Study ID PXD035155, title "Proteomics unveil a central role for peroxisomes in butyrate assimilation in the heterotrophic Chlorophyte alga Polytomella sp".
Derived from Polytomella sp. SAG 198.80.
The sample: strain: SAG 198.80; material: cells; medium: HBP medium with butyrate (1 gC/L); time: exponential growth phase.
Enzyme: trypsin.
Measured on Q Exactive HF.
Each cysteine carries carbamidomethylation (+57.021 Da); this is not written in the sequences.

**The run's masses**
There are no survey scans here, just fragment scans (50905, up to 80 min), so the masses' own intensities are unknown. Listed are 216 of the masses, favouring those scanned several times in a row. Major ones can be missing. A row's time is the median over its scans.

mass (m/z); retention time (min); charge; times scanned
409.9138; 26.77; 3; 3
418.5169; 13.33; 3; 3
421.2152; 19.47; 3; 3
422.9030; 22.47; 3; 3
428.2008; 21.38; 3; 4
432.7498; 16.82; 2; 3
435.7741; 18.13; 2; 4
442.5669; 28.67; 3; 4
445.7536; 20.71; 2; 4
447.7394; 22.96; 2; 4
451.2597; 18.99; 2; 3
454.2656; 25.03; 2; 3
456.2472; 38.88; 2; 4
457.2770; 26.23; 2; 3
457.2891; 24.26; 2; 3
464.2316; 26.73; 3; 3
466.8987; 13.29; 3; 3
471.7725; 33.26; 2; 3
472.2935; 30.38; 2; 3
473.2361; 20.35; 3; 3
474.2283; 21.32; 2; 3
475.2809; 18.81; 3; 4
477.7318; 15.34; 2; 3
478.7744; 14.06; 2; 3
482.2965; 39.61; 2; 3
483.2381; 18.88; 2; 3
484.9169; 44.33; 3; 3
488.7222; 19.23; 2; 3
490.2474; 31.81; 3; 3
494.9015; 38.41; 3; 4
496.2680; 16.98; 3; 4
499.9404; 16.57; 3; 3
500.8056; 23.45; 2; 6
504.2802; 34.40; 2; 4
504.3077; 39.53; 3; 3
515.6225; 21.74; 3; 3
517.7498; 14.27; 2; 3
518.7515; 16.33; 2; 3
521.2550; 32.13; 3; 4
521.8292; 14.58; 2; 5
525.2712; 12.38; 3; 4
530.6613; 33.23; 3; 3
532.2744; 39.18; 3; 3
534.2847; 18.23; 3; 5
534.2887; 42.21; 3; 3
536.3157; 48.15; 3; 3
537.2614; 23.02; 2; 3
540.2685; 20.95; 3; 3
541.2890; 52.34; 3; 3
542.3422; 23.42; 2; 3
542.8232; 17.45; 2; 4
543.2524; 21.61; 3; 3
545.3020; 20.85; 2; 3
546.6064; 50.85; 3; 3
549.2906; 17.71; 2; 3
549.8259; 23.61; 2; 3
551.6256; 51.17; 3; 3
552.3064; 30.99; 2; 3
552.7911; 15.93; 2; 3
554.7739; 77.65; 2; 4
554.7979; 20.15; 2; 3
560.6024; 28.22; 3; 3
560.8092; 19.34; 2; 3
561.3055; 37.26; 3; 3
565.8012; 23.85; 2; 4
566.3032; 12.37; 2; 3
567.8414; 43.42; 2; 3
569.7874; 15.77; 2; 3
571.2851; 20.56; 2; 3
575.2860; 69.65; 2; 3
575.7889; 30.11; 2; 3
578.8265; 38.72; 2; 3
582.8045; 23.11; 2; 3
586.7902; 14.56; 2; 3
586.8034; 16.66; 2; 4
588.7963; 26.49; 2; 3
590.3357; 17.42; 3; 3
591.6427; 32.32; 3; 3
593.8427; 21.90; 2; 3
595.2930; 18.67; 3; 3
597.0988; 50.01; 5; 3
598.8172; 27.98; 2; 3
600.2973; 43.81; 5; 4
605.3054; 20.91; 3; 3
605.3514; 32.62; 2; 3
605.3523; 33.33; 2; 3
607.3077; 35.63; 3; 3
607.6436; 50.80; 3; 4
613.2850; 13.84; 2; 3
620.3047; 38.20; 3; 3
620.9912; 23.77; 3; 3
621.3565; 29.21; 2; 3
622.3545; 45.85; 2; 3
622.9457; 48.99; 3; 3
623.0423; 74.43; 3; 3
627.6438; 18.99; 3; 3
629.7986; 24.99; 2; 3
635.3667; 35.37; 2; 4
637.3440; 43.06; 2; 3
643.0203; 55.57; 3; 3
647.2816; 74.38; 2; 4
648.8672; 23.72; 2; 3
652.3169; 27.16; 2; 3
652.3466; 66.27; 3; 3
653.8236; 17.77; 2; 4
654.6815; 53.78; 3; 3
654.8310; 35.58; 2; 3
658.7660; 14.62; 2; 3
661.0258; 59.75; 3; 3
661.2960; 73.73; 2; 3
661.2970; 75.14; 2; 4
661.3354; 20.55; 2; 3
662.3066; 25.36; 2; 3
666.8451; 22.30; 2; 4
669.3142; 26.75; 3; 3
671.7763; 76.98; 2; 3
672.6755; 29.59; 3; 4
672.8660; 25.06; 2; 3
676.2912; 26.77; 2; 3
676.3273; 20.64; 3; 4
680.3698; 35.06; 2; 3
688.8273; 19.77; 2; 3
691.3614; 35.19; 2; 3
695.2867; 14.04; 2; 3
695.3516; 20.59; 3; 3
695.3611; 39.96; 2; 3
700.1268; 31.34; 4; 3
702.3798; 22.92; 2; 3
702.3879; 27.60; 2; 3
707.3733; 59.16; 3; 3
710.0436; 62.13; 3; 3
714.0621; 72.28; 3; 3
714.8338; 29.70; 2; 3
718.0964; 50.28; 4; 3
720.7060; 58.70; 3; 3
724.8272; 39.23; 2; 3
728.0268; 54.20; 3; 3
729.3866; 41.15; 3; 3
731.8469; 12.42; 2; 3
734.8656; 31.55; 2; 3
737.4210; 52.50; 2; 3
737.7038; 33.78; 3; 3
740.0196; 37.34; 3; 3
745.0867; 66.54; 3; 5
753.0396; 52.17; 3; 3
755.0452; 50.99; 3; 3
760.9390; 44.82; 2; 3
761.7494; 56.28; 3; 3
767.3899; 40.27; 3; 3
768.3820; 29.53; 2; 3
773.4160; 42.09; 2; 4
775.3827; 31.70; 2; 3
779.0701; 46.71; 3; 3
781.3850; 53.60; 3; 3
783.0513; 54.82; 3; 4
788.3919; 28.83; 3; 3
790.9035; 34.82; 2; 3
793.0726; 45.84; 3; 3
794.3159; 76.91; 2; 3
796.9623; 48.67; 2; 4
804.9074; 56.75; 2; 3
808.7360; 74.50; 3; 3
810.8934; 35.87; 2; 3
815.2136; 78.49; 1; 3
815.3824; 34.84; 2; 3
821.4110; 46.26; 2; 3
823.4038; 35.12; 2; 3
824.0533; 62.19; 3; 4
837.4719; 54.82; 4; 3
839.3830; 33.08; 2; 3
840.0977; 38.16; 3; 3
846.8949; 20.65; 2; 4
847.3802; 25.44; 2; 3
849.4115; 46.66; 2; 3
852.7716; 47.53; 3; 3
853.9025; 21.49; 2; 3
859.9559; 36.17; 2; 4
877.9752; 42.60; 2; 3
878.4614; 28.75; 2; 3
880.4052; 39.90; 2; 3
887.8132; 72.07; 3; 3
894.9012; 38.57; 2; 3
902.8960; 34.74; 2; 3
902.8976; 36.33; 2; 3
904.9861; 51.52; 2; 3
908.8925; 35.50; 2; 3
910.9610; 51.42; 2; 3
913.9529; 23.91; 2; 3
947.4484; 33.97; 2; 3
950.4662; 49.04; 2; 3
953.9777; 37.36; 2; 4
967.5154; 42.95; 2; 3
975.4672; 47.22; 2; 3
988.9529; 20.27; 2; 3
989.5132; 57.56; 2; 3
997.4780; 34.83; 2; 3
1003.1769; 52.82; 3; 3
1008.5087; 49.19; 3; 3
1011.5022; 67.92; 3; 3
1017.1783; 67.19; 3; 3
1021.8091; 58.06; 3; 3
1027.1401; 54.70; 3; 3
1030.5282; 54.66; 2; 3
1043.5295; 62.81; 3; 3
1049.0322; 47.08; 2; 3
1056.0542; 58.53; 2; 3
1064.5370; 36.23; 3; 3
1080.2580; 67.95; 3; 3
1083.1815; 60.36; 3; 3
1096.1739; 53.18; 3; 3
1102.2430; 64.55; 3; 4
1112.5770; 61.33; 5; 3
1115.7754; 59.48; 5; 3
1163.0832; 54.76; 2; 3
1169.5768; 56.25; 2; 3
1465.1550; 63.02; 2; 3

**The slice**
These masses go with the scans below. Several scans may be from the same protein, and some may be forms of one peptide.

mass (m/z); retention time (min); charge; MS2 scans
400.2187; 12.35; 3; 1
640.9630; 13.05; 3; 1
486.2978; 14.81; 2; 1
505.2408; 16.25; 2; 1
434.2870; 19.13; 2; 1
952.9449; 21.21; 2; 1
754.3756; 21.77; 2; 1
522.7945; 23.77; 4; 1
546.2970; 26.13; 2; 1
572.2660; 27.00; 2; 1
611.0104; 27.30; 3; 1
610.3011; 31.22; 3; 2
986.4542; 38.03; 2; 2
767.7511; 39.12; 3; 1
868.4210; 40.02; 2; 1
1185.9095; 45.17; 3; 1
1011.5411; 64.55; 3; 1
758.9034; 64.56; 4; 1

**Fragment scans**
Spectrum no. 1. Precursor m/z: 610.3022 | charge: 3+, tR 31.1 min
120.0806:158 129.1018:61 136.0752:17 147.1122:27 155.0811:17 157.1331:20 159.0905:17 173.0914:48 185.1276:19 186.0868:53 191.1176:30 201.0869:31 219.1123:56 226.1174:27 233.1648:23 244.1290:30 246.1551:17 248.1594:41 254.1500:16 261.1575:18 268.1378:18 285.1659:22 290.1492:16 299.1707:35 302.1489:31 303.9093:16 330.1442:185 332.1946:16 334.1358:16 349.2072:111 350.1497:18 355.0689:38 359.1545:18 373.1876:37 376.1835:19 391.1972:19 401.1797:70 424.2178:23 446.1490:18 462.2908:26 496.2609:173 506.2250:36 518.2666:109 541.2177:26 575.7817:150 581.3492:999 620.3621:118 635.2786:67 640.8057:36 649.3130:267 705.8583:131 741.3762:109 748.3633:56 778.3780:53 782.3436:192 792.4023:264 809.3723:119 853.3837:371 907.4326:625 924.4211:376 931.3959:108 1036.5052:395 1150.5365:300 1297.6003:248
Rank 1: EAFALFDKDGDGTITTK
Posterior probability: 0.99
Source protein: EF-hand domain-containing protein (PPAR00522_LOCUS3499, A0A6U0U086, Polytomella parva)
Peak assignments:
y1+	147.1122
y2+	248.1594
y3+	349.2072
y4+	462.2908
y6+	620.3621
y8+	792.4023
y9+	907.4326
y10++	518.2666
y11++	575.7817
y12++	649.3130
y13++	705.8583
y14++	741.3762
b2+	201.0869
y1-H2O+	129.1018
y12-NH3++	640.8057
b3-H2O+	330.1442
b4-H2O+	401.1797
a2+	173.0914
AL-CO internal	157.1331
AL internal	185.1276
AF-CO internal	191.1176
AF internal	219.1123
LF-CO internal	233.1648
DK internal	244.1290
LF internal	261.1575
AFA internal	290.1492
FAL internal	332.1946
DKD internal	359.1545
LFD internal	376.1835
FDK internal	391.1972
FDKD internal	506.2250
imm. F	120.0806

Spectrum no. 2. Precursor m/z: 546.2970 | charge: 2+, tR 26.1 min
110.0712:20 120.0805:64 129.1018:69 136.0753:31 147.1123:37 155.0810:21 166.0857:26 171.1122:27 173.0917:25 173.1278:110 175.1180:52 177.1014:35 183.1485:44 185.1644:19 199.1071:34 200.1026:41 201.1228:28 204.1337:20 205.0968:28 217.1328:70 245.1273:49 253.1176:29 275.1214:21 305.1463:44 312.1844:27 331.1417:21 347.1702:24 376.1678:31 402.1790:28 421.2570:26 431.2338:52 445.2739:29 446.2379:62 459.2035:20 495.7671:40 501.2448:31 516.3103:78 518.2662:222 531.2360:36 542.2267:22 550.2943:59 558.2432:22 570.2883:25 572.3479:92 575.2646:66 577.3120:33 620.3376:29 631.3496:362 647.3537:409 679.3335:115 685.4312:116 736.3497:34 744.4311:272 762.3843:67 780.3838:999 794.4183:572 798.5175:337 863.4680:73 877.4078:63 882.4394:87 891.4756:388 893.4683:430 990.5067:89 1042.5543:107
Rank 1: TVPFMAQAVK
Posterior probability: 0.99
Source protein: Inosine-5'-monophosphate dehydrogenase (PPAR00522_LOCUS1861, A0A7S0UKQ8, Polytomella parva)
Peak assignments:
y1+	147.1123
y4+	445.2739
y5+	516.3103
y6+	647.3537
y7+	794.4183
y8+	891.4756
y8++	446.2379
y9++	495.7671
b2+	201.1228
y1-H2O+	129.1018
a2+	173.1278
MAQ internal	331.1417
PFM internal	376.1678
MAQA internal	402.1790
PFMAQ internal	575.2646
imm. F	120.0805

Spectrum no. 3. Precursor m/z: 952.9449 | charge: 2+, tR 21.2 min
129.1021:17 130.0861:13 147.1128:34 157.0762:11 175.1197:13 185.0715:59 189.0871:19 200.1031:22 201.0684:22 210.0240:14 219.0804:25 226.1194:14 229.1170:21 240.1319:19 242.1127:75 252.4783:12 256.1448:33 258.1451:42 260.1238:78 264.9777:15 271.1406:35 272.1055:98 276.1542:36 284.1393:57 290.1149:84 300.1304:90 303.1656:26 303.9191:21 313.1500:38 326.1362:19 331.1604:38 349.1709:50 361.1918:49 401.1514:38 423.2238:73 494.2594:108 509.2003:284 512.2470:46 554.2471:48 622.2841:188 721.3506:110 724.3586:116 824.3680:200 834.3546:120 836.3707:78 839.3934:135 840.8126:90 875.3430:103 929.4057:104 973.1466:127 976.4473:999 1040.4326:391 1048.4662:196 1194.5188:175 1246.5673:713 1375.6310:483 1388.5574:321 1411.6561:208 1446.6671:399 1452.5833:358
Rank 1: TSAAQAEGNVHDMVAFEK
Posterior probability: 0.99
Source protein: Inosine-5'-monophosphate dehydrogenase (PPAR00522_LOCUS1861, A0A7S0UKQ8, Polytomella parva)
Peak assignments:
y1+	147.1128
y2+	276.1542
y3+	423.2238
y4+	494.2594
y6+	724.3586
y7+	839.3934
y8+	976.4473
y12+	1375.6310
y13+	1446.6671
b2+	189.0871
b3+	260.1238
b4+	331.1604
y1-H2O+	129.1021
y1-NH3+	130.0861
y2-H2O+	258.1451
b3-H2O+	242.1127
b4-H2O+	313.1500
b6-H2O+	512.2470
b11-H2O+	1048.4662
a4+	303.1656
AQ internal	200.1031
AAQ internal	271.1406

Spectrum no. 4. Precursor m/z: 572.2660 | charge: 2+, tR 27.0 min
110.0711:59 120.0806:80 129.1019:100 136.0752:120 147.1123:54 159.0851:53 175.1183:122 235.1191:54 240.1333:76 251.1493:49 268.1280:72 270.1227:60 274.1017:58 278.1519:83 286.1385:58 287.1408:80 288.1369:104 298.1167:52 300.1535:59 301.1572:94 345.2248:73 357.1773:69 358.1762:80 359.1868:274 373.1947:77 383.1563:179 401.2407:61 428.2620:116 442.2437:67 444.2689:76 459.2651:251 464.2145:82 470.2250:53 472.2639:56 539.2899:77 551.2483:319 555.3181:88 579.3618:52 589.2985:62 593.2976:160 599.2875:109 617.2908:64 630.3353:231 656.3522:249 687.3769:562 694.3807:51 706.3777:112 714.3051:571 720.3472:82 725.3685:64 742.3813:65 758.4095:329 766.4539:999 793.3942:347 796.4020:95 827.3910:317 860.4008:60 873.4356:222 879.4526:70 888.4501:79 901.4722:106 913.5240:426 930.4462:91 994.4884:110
Rank 1: EWLYSGEMK as its M+1 isotope
Posterior probability: 0.99
Source protein: Inosine-5'-monophosphate dehydrogenase (PPAR00522_LOCUS1861, A0A7S0UKQ8, Polytomella parva)
Peak assignments:
y1+	147.1123
y2+	278.1519
y4+	464.2145
y5+	551.2483
y6+	714.3051
y7+	827.3910
y1-H2O+	129.1019
b2-H2O+	298.1167
a2+	288.1369
imm. Y	136.0752

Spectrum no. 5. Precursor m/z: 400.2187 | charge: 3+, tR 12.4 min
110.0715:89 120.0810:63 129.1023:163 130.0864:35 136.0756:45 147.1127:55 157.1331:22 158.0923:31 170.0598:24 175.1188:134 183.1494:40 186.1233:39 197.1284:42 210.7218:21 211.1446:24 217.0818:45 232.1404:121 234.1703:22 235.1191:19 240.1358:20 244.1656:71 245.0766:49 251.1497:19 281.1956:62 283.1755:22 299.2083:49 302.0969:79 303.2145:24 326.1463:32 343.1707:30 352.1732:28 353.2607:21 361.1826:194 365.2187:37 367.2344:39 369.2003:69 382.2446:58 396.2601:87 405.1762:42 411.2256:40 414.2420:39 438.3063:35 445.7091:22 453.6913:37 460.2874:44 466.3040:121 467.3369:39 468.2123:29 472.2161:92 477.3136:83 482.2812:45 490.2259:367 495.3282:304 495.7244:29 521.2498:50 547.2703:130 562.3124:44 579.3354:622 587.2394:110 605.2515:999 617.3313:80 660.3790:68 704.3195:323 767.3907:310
Rank 1: GKLPVVDEEGR
Posterior probability: 0.99
Source protein: Inosine-5'-monophosphate dehydrogenase (PPAR00522_LOCUS1861, A0A7S0UKQ8, Polytomella parva)
Peak assignments:
y1+	175.1188
y2+	232.1404
y3+	361.1826
y4+	490.2259
y5+	605.2515
y6+	704.3195
b2+	186.1233
b3+	299.2083
b4+	396.2601
b5+	495.3282
y1-NH3+	158.0923
y3-H2O+	343.1707
y4-H2O+	472.2161
y5-H2O+	587.2394
y10-H2O++	562.3124
b3-H2O+	281.1956
b5-H2O+	477.3136
b8-NH3++	411.2256
a5+	467.3369
LP-CO internal	183.1494
PV internal	197.1284
LP internal	211.1446
DE-CO internal	217.0818
DE internal	245.0766
KLPV internal	438.3063

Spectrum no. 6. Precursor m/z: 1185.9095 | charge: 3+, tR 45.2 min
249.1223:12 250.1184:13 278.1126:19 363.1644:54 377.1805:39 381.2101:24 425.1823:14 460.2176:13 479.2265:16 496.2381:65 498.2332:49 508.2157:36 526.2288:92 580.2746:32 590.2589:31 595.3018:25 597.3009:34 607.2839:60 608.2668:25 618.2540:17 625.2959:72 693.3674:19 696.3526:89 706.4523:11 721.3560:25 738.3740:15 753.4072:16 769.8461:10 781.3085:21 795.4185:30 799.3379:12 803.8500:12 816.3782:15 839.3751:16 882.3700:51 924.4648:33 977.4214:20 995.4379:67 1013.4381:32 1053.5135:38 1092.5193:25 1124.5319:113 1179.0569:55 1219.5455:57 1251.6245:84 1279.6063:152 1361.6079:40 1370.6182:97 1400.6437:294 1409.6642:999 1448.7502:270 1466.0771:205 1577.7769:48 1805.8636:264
Rank 1: TFNYVIPYGGSSSYTINNEPVKAEEVTVDFSK
Posterior probability: 0.99
Source protein: Uncharacterized protein (PPAR00522_LOCUS5810, A0A7S0YCV7, Polytomella parva)
Peak assignments:
y3+	381.2101
y4+	496.2381
y5+	595.3018
y6+	696.3526
y7+	795.4185
y8+	924.4648
y9+	1053.5135
y10+	1124.5319
y13+	1448.7502
y14+	1577.7769
y16+	1805.8636
y21++	1179.0569
y24++	1279.6063
y26++	1409.6642
b2+	249.1223
b3+	363.1644
b4+	526.2288
b5+	625.2959
b6+	738.3740
y26-H2O++	1400.6437
b4-H2O+	508.2157
b5-H2O+	607.2839
b5-NH3+	608.2668
b6-NH3+	721.3560
a4+	498.2332
a5+	597.3009
NY-CO internal	250.1184
NY internal	278.1126
NYV internal	377.1805

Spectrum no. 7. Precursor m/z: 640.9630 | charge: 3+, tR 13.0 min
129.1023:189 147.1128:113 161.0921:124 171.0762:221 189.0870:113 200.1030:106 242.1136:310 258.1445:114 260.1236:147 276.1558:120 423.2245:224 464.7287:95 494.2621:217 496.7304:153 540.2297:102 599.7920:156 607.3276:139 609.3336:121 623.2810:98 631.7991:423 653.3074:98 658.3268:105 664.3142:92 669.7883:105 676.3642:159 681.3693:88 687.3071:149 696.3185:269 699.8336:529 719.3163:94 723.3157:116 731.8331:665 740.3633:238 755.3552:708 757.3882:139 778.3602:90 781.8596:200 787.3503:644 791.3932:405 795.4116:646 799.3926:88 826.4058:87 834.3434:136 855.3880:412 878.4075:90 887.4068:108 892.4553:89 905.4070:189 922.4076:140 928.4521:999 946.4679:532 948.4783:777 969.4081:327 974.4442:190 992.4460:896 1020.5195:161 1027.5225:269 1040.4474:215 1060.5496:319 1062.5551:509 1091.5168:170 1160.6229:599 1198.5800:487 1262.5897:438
Compared with scan 3, this peptide measures about 15.99 Da heavier. The peaks in common include scan 3's b2+, b3+, y1+, y2+, y3+ and y4+. Moved by the same mass: that scan's y6+ to 740.3633, y7+ to 855.3880, y8+ to 992.4460.
Rank 1: TSAAQAEGNVHDM(ox)VAFEK
Posterior probability: 0.99
Source protein: Inosine-5'-monophosphate dehydrogenase (PPAR00522_LOCUS1861, A0A7S0UKQ8, Polytomella parva)
Peak assignments:
y1+	147.1128
y2+	276.1558
y3+	423.2245
y4+	494.2621
y6+	740.3633
y7+	855.3880
y8+	992.4460
y8++	496.7304
y9+	1091.5168
y11+	1262.5897
y11++	631.7991
y12++	696.3185
y13++	731.8331
b2+	189.0870
b3+	260.1236
y1-H2O+	129.1023
y2-H2O+	258.1445
y6-CH4SO+	676.3642
y7-CH4SO+	791.3932
y8-CH4SO+	928.4521
y8-H2O+	974.4442
y8-CH4SO++	464.7287
y9-CH4SO+	1027.5225
y11-CH4SO+	1198.5800
y11-CH4SO++	599.7920
y11-NH3++	623.2810
y12-CH4SO++	664.3142
y12-H2O++	687.3071
y13-CH4SO++	699.8336
y13-NH3++	723.3157
y14-NH3++	787.3503
b2-H2O+	171.0762
b3-H2O+	242.1136
a2+	161.0921

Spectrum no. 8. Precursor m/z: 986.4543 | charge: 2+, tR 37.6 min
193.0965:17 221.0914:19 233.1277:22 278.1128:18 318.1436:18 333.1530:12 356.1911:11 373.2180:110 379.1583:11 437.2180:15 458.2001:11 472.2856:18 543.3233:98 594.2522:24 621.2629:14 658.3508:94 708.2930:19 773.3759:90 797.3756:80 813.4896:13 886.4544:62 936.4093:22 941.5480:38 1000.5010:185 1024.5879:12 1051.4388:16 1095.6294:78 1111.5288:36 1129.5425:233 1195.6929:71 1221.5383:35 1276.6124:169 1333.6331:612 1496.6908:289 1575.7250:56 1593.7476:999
Rank 1: GYGTPYGFENLDDAVPTR
Posterior probability: 0.99
Source protein: Uncharacterized protein (PPAR00522_LOCUS5810, A0A7S0YCV7, Polytomella parva)
Peak assignments:
y3+	373.2180
y4+	472.2856
y5+	543.3233
y6+	658.3508
y7+	773.3759
y8+	886.4544
y9+	1000.5010
y10+	1129.5425
y11+	1276.6124
y12+	1333.6331
y13+	1496.6908
y14+	1593.7476
y14++	797.3756
b2+	221.0914
b3+	278.1128
b4+	379.1583
y3-NH3+	356.1911
y10-H2O+	1111.5288
y14-H2O+	1575.7250
b5-H2O+	458.2001
b6-H2O+	621.2629
a2+	193.0965
PYG internal	318.1436
PYGFE internal	594.2522
PYGFEN internal	708.2930

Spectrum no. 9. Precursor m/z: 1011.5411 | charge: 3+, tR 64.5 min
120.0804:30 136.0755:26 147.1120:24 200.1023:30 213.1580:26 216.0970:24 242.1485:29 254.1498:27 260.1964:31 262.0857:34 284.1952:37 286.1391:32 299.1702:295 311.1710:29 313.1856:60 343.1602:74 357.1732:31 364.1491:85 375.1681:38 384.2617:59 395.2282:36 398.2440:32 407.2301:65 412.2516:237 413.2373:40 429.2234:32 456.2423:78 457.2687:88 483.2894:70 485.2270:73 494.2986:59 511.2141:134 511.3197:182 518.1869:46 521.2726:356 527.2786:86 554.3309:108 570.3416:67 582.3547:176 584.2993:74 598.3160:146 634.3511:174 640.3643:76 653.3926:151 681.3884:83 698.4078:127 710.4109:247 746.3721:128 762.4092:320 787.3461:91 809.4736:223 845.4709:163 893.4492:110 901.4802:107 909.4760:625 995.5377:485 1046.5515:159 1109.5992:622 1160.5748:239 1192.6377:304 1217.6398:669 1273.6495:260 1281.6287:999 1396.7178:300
Rank 1: VAQLVAAGVDAIILDSSQGDSLFQINM(ox)IK
Posterior probability: 0.99
Source protein: Inosine-5'-monophosphate dehydrogenase (PPAR00522_LOCUS1861, A0A7S0UKQ8, Polytomella parva)
Peak assignments:
y1+	147.1120
y2+	260.1964
y3+	407.2301
y4+	521.2726
y5+	634.3511
y6+	762.4092
y7+	909.4760
y9+	1109.5992
y11+	1281.6287
b3+	299.1702
b4+	412.2516
b5+	511.3197
b6+	582.3547
b7+	653.3926
b8+	710.4109
b9+	809.4736
b11+	995.5377
y11-CH4SO+	1217.6398
b4-NH3+	395.2282
b5-NH3+	494.2986
AQ internal	200.1023
LV internal	213.1580
SQ internal	216.0970
QL internal	242.1485
NM(ox) internal	262.0857
LVA internal	284.1952
VDA internal	286.1391
AQL internal	313.1856
AGVD internal	343.1602
INM(ox) internal	375.1681
DAII internal	413.2373
imm. F	120.0804

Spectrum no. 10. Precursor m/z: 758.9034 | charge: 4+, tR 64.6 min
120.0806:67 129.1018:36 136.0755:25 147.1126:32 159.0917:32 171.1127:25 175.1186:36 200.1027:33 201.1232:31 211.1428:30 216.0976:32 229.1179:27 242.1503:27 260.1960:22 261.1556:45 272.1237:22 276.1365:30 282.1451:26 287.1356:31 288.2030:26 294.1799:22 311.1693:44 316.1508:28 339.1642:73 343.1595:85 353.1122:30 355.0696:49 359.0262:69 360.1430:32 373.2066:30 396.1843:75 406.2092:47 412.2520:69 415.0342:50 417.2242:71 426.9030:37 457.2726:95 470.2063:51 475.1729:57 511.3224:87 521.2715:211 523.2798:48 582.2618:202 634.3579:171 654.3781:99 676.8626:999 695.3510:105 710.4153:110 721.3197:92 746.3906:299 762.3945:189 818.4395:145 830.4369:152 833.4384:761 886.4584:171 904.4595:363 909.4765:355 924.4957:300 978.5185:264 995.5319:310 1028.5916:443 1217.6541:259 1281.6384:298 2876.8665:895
The same neutral mass as scan 9, in a different charge state and at about the same time. Recurring here: that scan's b5+, b8+, y1+, y2+, y4+, y5+, y7+ and y11+.
Rank 1: VAQLVAAGVDAIILDSSQGDSLFQINM(ox)IK
Posterior probability: 0.90
Source protein: Inosine-5'-monophosphate dehydrogenase (PPAR00522_LOCUS1861, A0A7S0UKQ8, Polytomella parva)
Peak assignments:
y1+	147.1126
y2+	260.1960
y4+	521.2715
y5+	634.3579
y7+	909.4765
y11+	1281.6384
b2+	171.1127
b4+	412.2520
b5+	511.3224
b8+	710.4153
y1-H2O+	129.1018
y4-CH4SO+	457.2726
y11-CH4SO+	1217.6541
b3-NH3+	282.1451
b11-NH3+	978.5185
imm. F	120.0806

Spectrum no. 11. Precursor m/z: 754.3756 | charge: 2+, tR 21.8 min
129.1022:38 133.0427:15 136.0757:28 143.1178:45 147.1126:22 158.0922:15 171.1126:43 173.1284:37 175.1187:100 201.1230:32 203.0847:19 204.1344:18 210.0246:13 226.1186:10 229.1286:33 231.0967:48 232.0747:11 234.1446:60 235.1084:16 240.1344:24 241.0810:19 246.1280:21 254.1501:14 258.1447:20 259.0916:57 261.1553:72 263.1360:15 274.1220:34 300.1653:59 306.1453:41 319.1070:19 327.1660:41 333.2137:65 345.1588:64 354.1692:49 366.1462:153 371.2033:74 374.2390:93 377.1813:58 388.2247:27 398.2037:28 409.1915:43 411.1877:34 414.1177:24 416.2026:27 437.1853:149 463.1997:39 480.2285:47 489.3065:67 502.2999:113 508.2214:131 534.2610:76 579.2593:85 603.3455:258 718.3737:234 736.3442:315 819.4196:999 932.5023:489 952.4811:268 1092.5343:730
Rank 1: GLSSACITDTGALGGK
Posterior probability: 0.99
Source protein: Inosine-5'-monophosphate dehydrogenase (PPAR00522_LOCUS1861, A0A7S0UKQ8, Polytomella parva)
Peak assignments:
y1+	147.1126
y2+	204.1344
y3+	261.1553
y4+	374.2390
y6+	502.2999
y7+	603.3455
y8+	718.3737
y9+	819.4196
y10+	932.5023
y11+	1092.5343
b2+	171.1126
b3+	258.1447
y1-H2O+	129.1022
b3-H2O+	240.1344
b4-H2O+	327.1660
b5-H2O+	398.2037
a2+	143.1178
LS-CO internal	173.1284
LS internal	201.1230
AC internal	232.0747
CI-CO internal	246.1280
CI internal	274.1220
SAC internal	319.1070
ACI internal	345.1588
imm. C(cam)	133.0427

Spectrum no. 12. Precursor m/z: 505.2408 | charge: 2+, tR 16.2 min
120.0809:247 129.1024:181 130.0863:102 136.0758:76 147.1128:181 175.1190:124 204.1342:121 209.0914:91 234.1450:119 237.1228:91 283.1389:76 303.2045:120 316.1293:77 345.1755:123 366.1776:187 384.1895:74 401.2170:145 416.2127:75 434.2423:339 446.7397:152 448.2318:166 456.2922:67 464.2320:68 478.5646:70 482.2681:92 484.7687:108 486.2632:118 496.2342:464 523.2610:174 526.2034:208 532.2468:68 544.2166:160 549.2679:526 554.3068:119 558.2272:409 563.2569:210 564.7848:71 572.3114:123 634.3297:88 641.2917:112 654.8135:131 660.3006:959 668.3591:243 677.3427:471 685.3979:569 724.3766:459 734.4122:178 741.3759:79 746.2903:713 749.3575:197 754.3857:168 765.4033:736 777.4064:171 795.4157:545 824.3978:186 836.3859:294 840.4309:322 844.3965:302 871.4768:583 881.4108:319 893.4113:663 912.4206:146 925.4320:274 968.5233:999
Rank 1: QGFQDMGVK
Posterior probability: 0.99
Source protein: Inosine-5'-monophosphate dehydrogenase (PPAR00522_LOCUS1861, A0A7S0UKQ8, Polytomella parva)
Peak assignments:
y1+	147.1128
y3+	303.2045
y4+	434.2423
y5+	549.2679
y7+	824.3978
y8+	881.4108
y1-H2O+	129.1024
y1-NH3+	130.0863
y5-NH3+	532.2468
y6-NH3+	660.3006
b3-NH3+	316.1293
b5-H2O+	558.2272
b7-H2O+	746.2903
prec-H2O++	496.2342
imm. F	120.0809

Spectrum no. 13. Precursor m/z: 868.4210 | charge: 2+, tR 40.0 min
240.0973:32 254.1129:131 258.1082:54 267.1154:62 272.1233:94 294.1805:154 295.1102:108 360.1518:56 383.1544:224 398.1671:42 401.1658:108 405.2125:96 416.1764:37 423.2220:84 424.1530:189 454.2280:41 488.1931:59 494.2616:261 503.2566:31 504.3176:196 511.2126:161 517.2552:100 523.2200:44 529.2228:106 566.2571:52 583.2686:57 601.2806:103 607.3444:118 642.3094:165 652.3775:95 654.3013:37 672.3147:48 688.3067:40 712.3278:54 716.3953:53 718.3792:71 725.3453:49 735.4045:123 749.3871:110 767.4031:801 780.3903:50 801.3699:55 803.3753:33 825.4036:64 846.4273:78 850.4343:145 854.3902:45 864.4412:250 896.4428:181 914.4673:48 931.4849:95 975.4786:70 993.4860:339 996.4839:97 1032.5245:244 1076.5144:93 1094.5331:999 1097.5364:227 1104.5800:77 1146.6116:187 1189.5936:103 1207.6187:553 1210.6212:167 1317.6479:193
Rank 1: (ac)-AGTEQLTEEQIAEFK
Posterior probability: 0.99
Source protein: EF-hand domain-containing protein (PPAR00522_LOCUS3499, A0A6U0U086, Polytomella parva)
Peak assignments:
y2+	294.1805
y3+	423.2220
y4+	494.2616
y5+	607.3444
y6+	735.4045
y7+	864.4412
y8+	993.4860
y9+	1094.5331
y10+	1207.6187
b3+	272.1233
b4+	401.1658
b5+	529.2228
b6+	642.3094
y3-H2O+	405.2125
y6-NH3+	718.3792
y7-H2O+	846.4273
y8-H2O+	975.4786
y9-H2O+	1076.5144
b3-H2O+	254.1129
b4-H2O+	383.1544
b5-H2O+	511.2126
b7-H2O+	725.3453
b8-H2O+	854.3902
EQ-H2O internal	240.0973
EQ internal	258.1082
GTEQ internal	416.1764

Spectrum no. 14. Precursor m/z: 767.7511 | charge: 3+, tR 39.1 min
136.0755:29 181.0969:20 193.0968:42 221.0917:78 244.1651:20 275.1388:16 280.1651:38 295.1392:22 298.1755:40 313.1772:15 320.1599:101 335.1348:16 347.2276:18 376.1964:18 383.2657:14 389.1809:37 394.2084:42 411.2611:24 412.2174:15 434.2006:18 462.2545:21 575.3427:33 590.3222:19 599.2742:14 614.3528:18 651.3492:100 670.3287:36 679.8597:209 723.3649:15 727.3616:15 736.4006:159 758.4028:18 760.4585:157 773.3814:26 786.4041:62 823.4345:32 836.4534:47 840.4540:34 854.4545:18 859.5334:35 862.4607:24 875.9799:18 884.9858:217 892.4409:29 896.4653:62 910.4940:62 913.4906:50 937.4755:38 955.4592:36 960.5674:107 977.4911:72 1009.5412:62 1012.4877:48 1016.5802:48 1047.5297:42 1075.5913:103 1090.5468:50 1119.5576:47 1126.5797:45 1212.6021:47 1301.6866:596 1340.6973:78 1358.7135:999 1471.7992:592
Rank 1: GYVVNPTVLGPEDTVGKLDSIK
Posterior probability: 0.99
Source protein: Inosine-5'-monophosphate dehydrogenase (PPAR00522_LOCUS1861, A0A7S0UKQ8, Polytomella parva)
Peak assignments:
y3+	347.2276
y4+	462.2545
y5+	575.3427
y7+	760.4585
y9+	960.5674
y10+	1075.5913
y12+	1301.6866
y12++	651.3492
y13+	1358.7135
y13++	679.8597
y14+	1471.7992
y14++	736.4006
y16++	836.4534
y17++	884.9858
b2+	221.0917
b3+	320.1599
y13-H2O+	1340.6973
y17-H2O++	875.9799
a2+	193.0968
PTV-H2O internal	280.1651
PTV internal	298.1755
PTVL internal	411.2611
VNPT internal	412.2174
imm. Y	136.0755

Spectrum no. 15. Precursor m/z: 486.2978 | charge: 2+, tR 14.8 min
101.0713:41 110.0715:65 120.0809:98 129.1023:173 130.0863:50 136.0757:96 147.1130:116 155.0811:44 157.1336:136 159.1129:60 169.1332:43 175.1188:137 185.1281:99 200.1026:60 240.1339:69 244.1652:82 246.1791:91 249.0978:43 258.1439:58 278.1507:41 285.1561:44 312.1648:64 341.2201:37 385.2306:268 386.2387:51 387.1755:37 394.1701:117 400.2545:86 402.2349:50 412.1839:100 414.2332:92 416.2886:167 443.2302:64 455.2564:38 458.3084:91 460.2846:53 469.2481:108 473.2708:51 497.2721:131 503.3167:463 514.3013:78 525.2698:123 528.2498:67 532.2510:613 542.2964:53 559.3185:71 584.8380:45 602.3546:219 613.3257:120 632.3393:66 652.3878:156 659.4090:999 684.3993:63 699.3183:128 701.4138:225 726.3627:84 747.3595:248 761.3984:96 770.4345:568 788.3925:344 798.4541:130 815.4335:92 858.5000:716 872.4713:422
Rank 1: IAQGVSGIVK
Posterior probability: 0.99
Source protein: Inosine-5'-monophosphate dehydrogenase (PPAR00522_LOCUS1861, A0A7S0UKQ8, Polytomella parva)
Peak assignments:
y1+	147.1130
y2+	246.1791
y4+	416.2886
y5+	503.3167
y7+	659.4090
y9+	858.5000
b2+	185.1281
b7+	613.3257
y1-H2O+	129.1023
y1-NH3+	130.0863
y8-NH3+	770.4345
y8-H2O++	385.2306
a2+	157.1336
AQ internal	200.1026
SGI-H2O internal	240.1339
SGI internal	258.1439
QGV internal	285.1561
imm. Q	101.0713

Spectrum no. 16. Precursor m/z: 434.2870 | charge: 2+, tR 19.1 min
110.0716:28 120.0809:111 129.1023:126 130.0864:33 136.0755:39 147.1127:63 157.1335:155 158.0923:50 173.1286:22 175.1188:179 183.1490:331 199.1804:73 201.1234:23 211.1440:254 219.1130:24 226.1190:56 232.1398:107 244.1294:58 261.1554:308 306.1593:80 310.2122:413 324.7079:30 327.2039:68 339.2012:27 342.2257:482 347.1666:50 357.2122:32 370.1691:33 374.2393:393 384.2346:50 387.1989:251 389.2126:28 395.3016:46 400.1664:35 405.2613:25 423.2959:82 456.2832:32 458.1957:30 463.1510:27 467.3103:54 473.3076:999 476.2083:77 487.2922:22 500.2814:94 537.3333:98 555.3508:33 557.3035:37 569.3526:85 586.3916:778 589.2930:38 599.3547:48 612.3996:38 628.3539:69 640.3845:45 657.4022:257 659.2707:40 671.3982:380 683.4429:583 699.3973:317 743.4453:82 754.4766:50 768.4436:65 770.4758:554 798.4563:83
Rank 1: LAPIVINK
Posterior probability: 0.99
Source protein: Uncharacterized protein (PPAR00522_LOCUS5810, A0A7S0YCV7, Polytomella parva)
Peak assignments:
y1+	147.1127
y2+	261.1554
y3+	374.2393
y4+	473.3076
y5+	586.3916
y6+	683.4429
y6++	342.2257
y7+	754.4766
y1-H2O+	129.1023
y1-NH3+	130.0864
y2-NH3+	244.1294
y3-NH3+	357.2122
y4-NH3+	456.2832
a2+	157.1335
PI-CO internal	183.1490
PI internal	211.1440
PIV internal	310.2122
VIN internal	327.2039
PIVI internal	423.2959

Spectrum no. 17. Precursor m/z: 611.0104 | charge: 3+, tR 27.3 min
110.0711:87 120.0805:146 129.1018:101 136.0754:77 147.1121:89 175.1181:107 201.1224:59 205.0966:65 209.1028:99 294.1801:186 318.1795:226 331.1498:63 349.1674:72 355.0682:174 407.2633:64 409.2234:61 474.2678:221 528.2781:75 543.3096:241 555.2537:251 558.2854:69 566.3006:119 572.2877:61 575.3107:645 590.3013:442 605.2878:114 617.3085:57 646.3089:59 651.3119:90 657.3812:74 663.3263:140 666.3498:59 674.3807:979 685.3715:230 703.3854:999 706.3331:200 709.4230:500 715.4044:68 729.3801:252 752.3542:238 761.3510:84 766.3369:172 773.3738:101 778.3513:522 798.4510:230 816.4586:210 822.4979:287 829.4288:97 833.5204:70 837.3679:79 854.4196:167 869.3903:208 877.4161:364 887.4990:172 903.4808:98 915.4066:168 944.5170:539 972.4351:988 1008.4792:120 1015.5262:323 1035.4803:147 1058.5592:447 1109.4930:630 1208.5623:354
Rank 1: HPNLQIIAGNVVTGAQAK
Posterior probability: 0.99
Source protein: Inosine-5'-monophosphate dehydrogenase (PPAR00522_LOCUS1861, A0A7S0UKQ8, Polytomella parva)
Peak assignments:
y1+	147.1121
y5+	474.2678
y6+	575.3107
y7+	674.3807
b3+	349.1674
b5+	590.3013
b6+	703.3854
b7+	816.4586
b8+	887.4990
b9+	944.5170
b10+	1058.5592
y1-H2O+	129.1018
y2-NH3+	201.1224
y6-NH3+	558.2854
b3-H2O+	331.1498
b5-H2O+	572.2877
b6-H2O+	685.3715
b7-H2O+	798.4510
imm. H	110.0711

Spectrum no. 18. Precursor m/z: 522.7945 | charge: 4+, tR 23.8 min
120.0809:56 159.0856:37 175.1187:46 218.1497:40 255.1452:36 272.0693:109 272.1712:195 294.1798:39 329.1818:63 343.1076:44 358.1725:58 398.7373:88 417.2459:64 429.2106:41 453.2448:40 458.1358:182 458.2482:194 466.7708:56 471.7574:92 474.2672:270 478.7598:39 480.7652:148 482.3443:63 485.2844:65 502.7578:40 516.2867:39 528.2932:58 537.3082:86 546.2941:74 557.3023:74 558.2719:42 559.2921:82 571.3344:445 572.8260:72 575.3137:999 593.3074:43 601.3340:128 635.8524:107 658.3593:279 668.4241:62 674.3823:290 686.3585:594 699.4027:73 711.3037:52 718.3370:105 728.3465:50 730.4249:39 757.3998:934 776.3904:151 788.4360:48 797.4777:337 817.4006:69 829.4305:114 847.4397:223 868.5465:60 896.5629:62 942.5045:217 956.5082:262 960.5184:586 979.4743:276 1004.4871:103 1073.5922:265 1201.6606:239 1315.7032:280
Relative to scan 17, this peptide measures about 257.14 Da heavier. Recurring here: that scan's y5+, y6+ and y7+. Moved by the same mass: that scan's b5+ to 847.4397 (b7+ here), b6+ to 960.5184 (b8+ here), b9+ to 1201.6606 (b11+ here), b10+ to 1315.7032 (b12+ here).
Rank 1: EKHPNLQIIAGNVVTGAQAK
Posterior probability: 0.99
Source protein: Inosine-5'-monophosphate dehydrogenase (PPAR00522_LOCUS1861, A0A7S0UKQ8, Polytomella parva)
Peak assignments:
y2+	218.1497
y4+	417.2459
y5+	474.2672
y6+	575.3137
y7+	674.3823
b7+	847.4397
b8+	960.5184
b8++	480.7652
b9++	537.3082
b10++	572.8260
b11+	1201.6606
b11++	601.3340
b12+	1315.7032
b12++	658.3593
y3-NH3+	329.1818
y6-H2O+	557.3023
b7-H2O+	829.4305
b8-H2O+	942.5045
b8-H2O++	471.7574
TGAQ internal	358.1725
PNLQ internal	453.2448

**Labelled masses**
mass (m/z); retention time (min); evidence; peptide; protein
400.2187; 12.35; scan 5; GKLPVVDEEGR; Inosine-5'-monophosphate dehydrogenase (A0A7S0UKQ8)
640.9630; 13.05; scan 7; TSAAQAEGNVHDM(ox)VAFEK; Inosine-5'-monophosphate dehydrogenase (A0A7S0UKQ8)
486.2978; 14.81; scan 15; IAQGVSGIVK; Inosine-5'-monophosphate dehydrogenase (A0A7S0UKQ8)
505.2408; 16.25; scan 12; QGFQDMGVK; Inosine-5'-monophosphate dehydrogenase (A0A7S0UKQ8)
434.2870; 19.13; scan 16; LAPIVINK; Uncharacterized protein (A0A7S0YCV7)
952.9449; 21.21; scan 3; TSAAQAEGNVHDMVAFEK; Inosine-5'-monophosphate dehydrogenase (A0A7S0UKQ8)
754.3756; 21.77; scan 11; GLSSACITDTGALGGK; Inosine-5'-monophosphate dehydrogenase (A0A7S0UKQ8)
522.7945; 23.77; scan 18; EKHPNLQIIAGNVVTGAQAK; Inosine-5'-monophosphate dehydrogenase (A0A7S0UKQ8)
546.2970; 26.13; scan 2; TVPFMAQAVK; Inosine-5'-monophosphate dehydrogenase (A0A7S0UKQ8)
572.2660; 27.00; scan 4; EWLYSGEMK as its M+1 isotope; Inosine-5'-monophosphate dehydrogenase (A0A7S0UKQ8)
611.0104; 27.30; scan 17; HPNLQIIAGNVVTGAQAK; Inosine-5'-monophosphate dehydrogenase (A0A7S0UKQ8)
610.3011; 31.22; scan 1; EAFALFDKDGDGTITTK; EF-hand domain-containing protein (A0A6U0U086)
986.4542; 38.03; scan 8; GYGTPYGFENLDDAVPTR; Uncharacterized protein (A0A7S0YCV7)
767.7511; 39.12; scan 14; GYVVNPTVLGPEDTVGKLDSIK; Inosine-5'-monophosphate dehydrogenase (A0A7S0UKQ8)
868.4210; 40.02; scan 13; (ac)-AGTEQLTEEQIAEFK; EF-hand domain-containing protein (A0A6U0U086)
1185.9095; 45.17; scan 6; TFNYVIPYGGSSSYTINNEPVKAEEVTVDFSK; Uncharacterized protein (A0A7S0YCV7)
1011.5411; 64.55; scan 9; VAQLVAAGVDAIILDSSQGDSLFQINM(ox)IK; Inosine-5'-monophosphate dehydrogenase (A0A7S0UKQ8)
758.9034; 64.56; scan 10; VAQLVAAGVDAIILDSSQGDSLFQINM(ox)IK; Inosine-5'-monophosphate dehydrogenase (A0A7S0UKQ8)

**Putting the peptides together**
- Scans 1 and 13: 2 peptides of EF-hand domain-containing protein (PPAR00522_LOCUS3499, A0A6U0U086, Polytomella parva). These scans cover residues 2-33 of its 152 residues.
- Scans 2, 3, 4, 5, 7, 9, 10, 11, 12, 14, 15, 17 and 18: 11 peptides of Inosine-5'-monophosphate dehydrogenase (PPAR00522_LOCUS1861, A0A7S0UKQ8, Polytomella parva). These scans cover residues 106-127, 131-146, 196-206, 252-280, 284-303, 429-438, 446-464, 471-479 and 484-501 of its 504 residues.
- Scans 6, 8 and 16: 3 peptides of Uncharacterized protein (PPAR00522_LOCUS5810, A0A7S0YCV7, Polytomella parva). These scans cover residues 2-33, 92-99 and 179-196 of its 206 residues.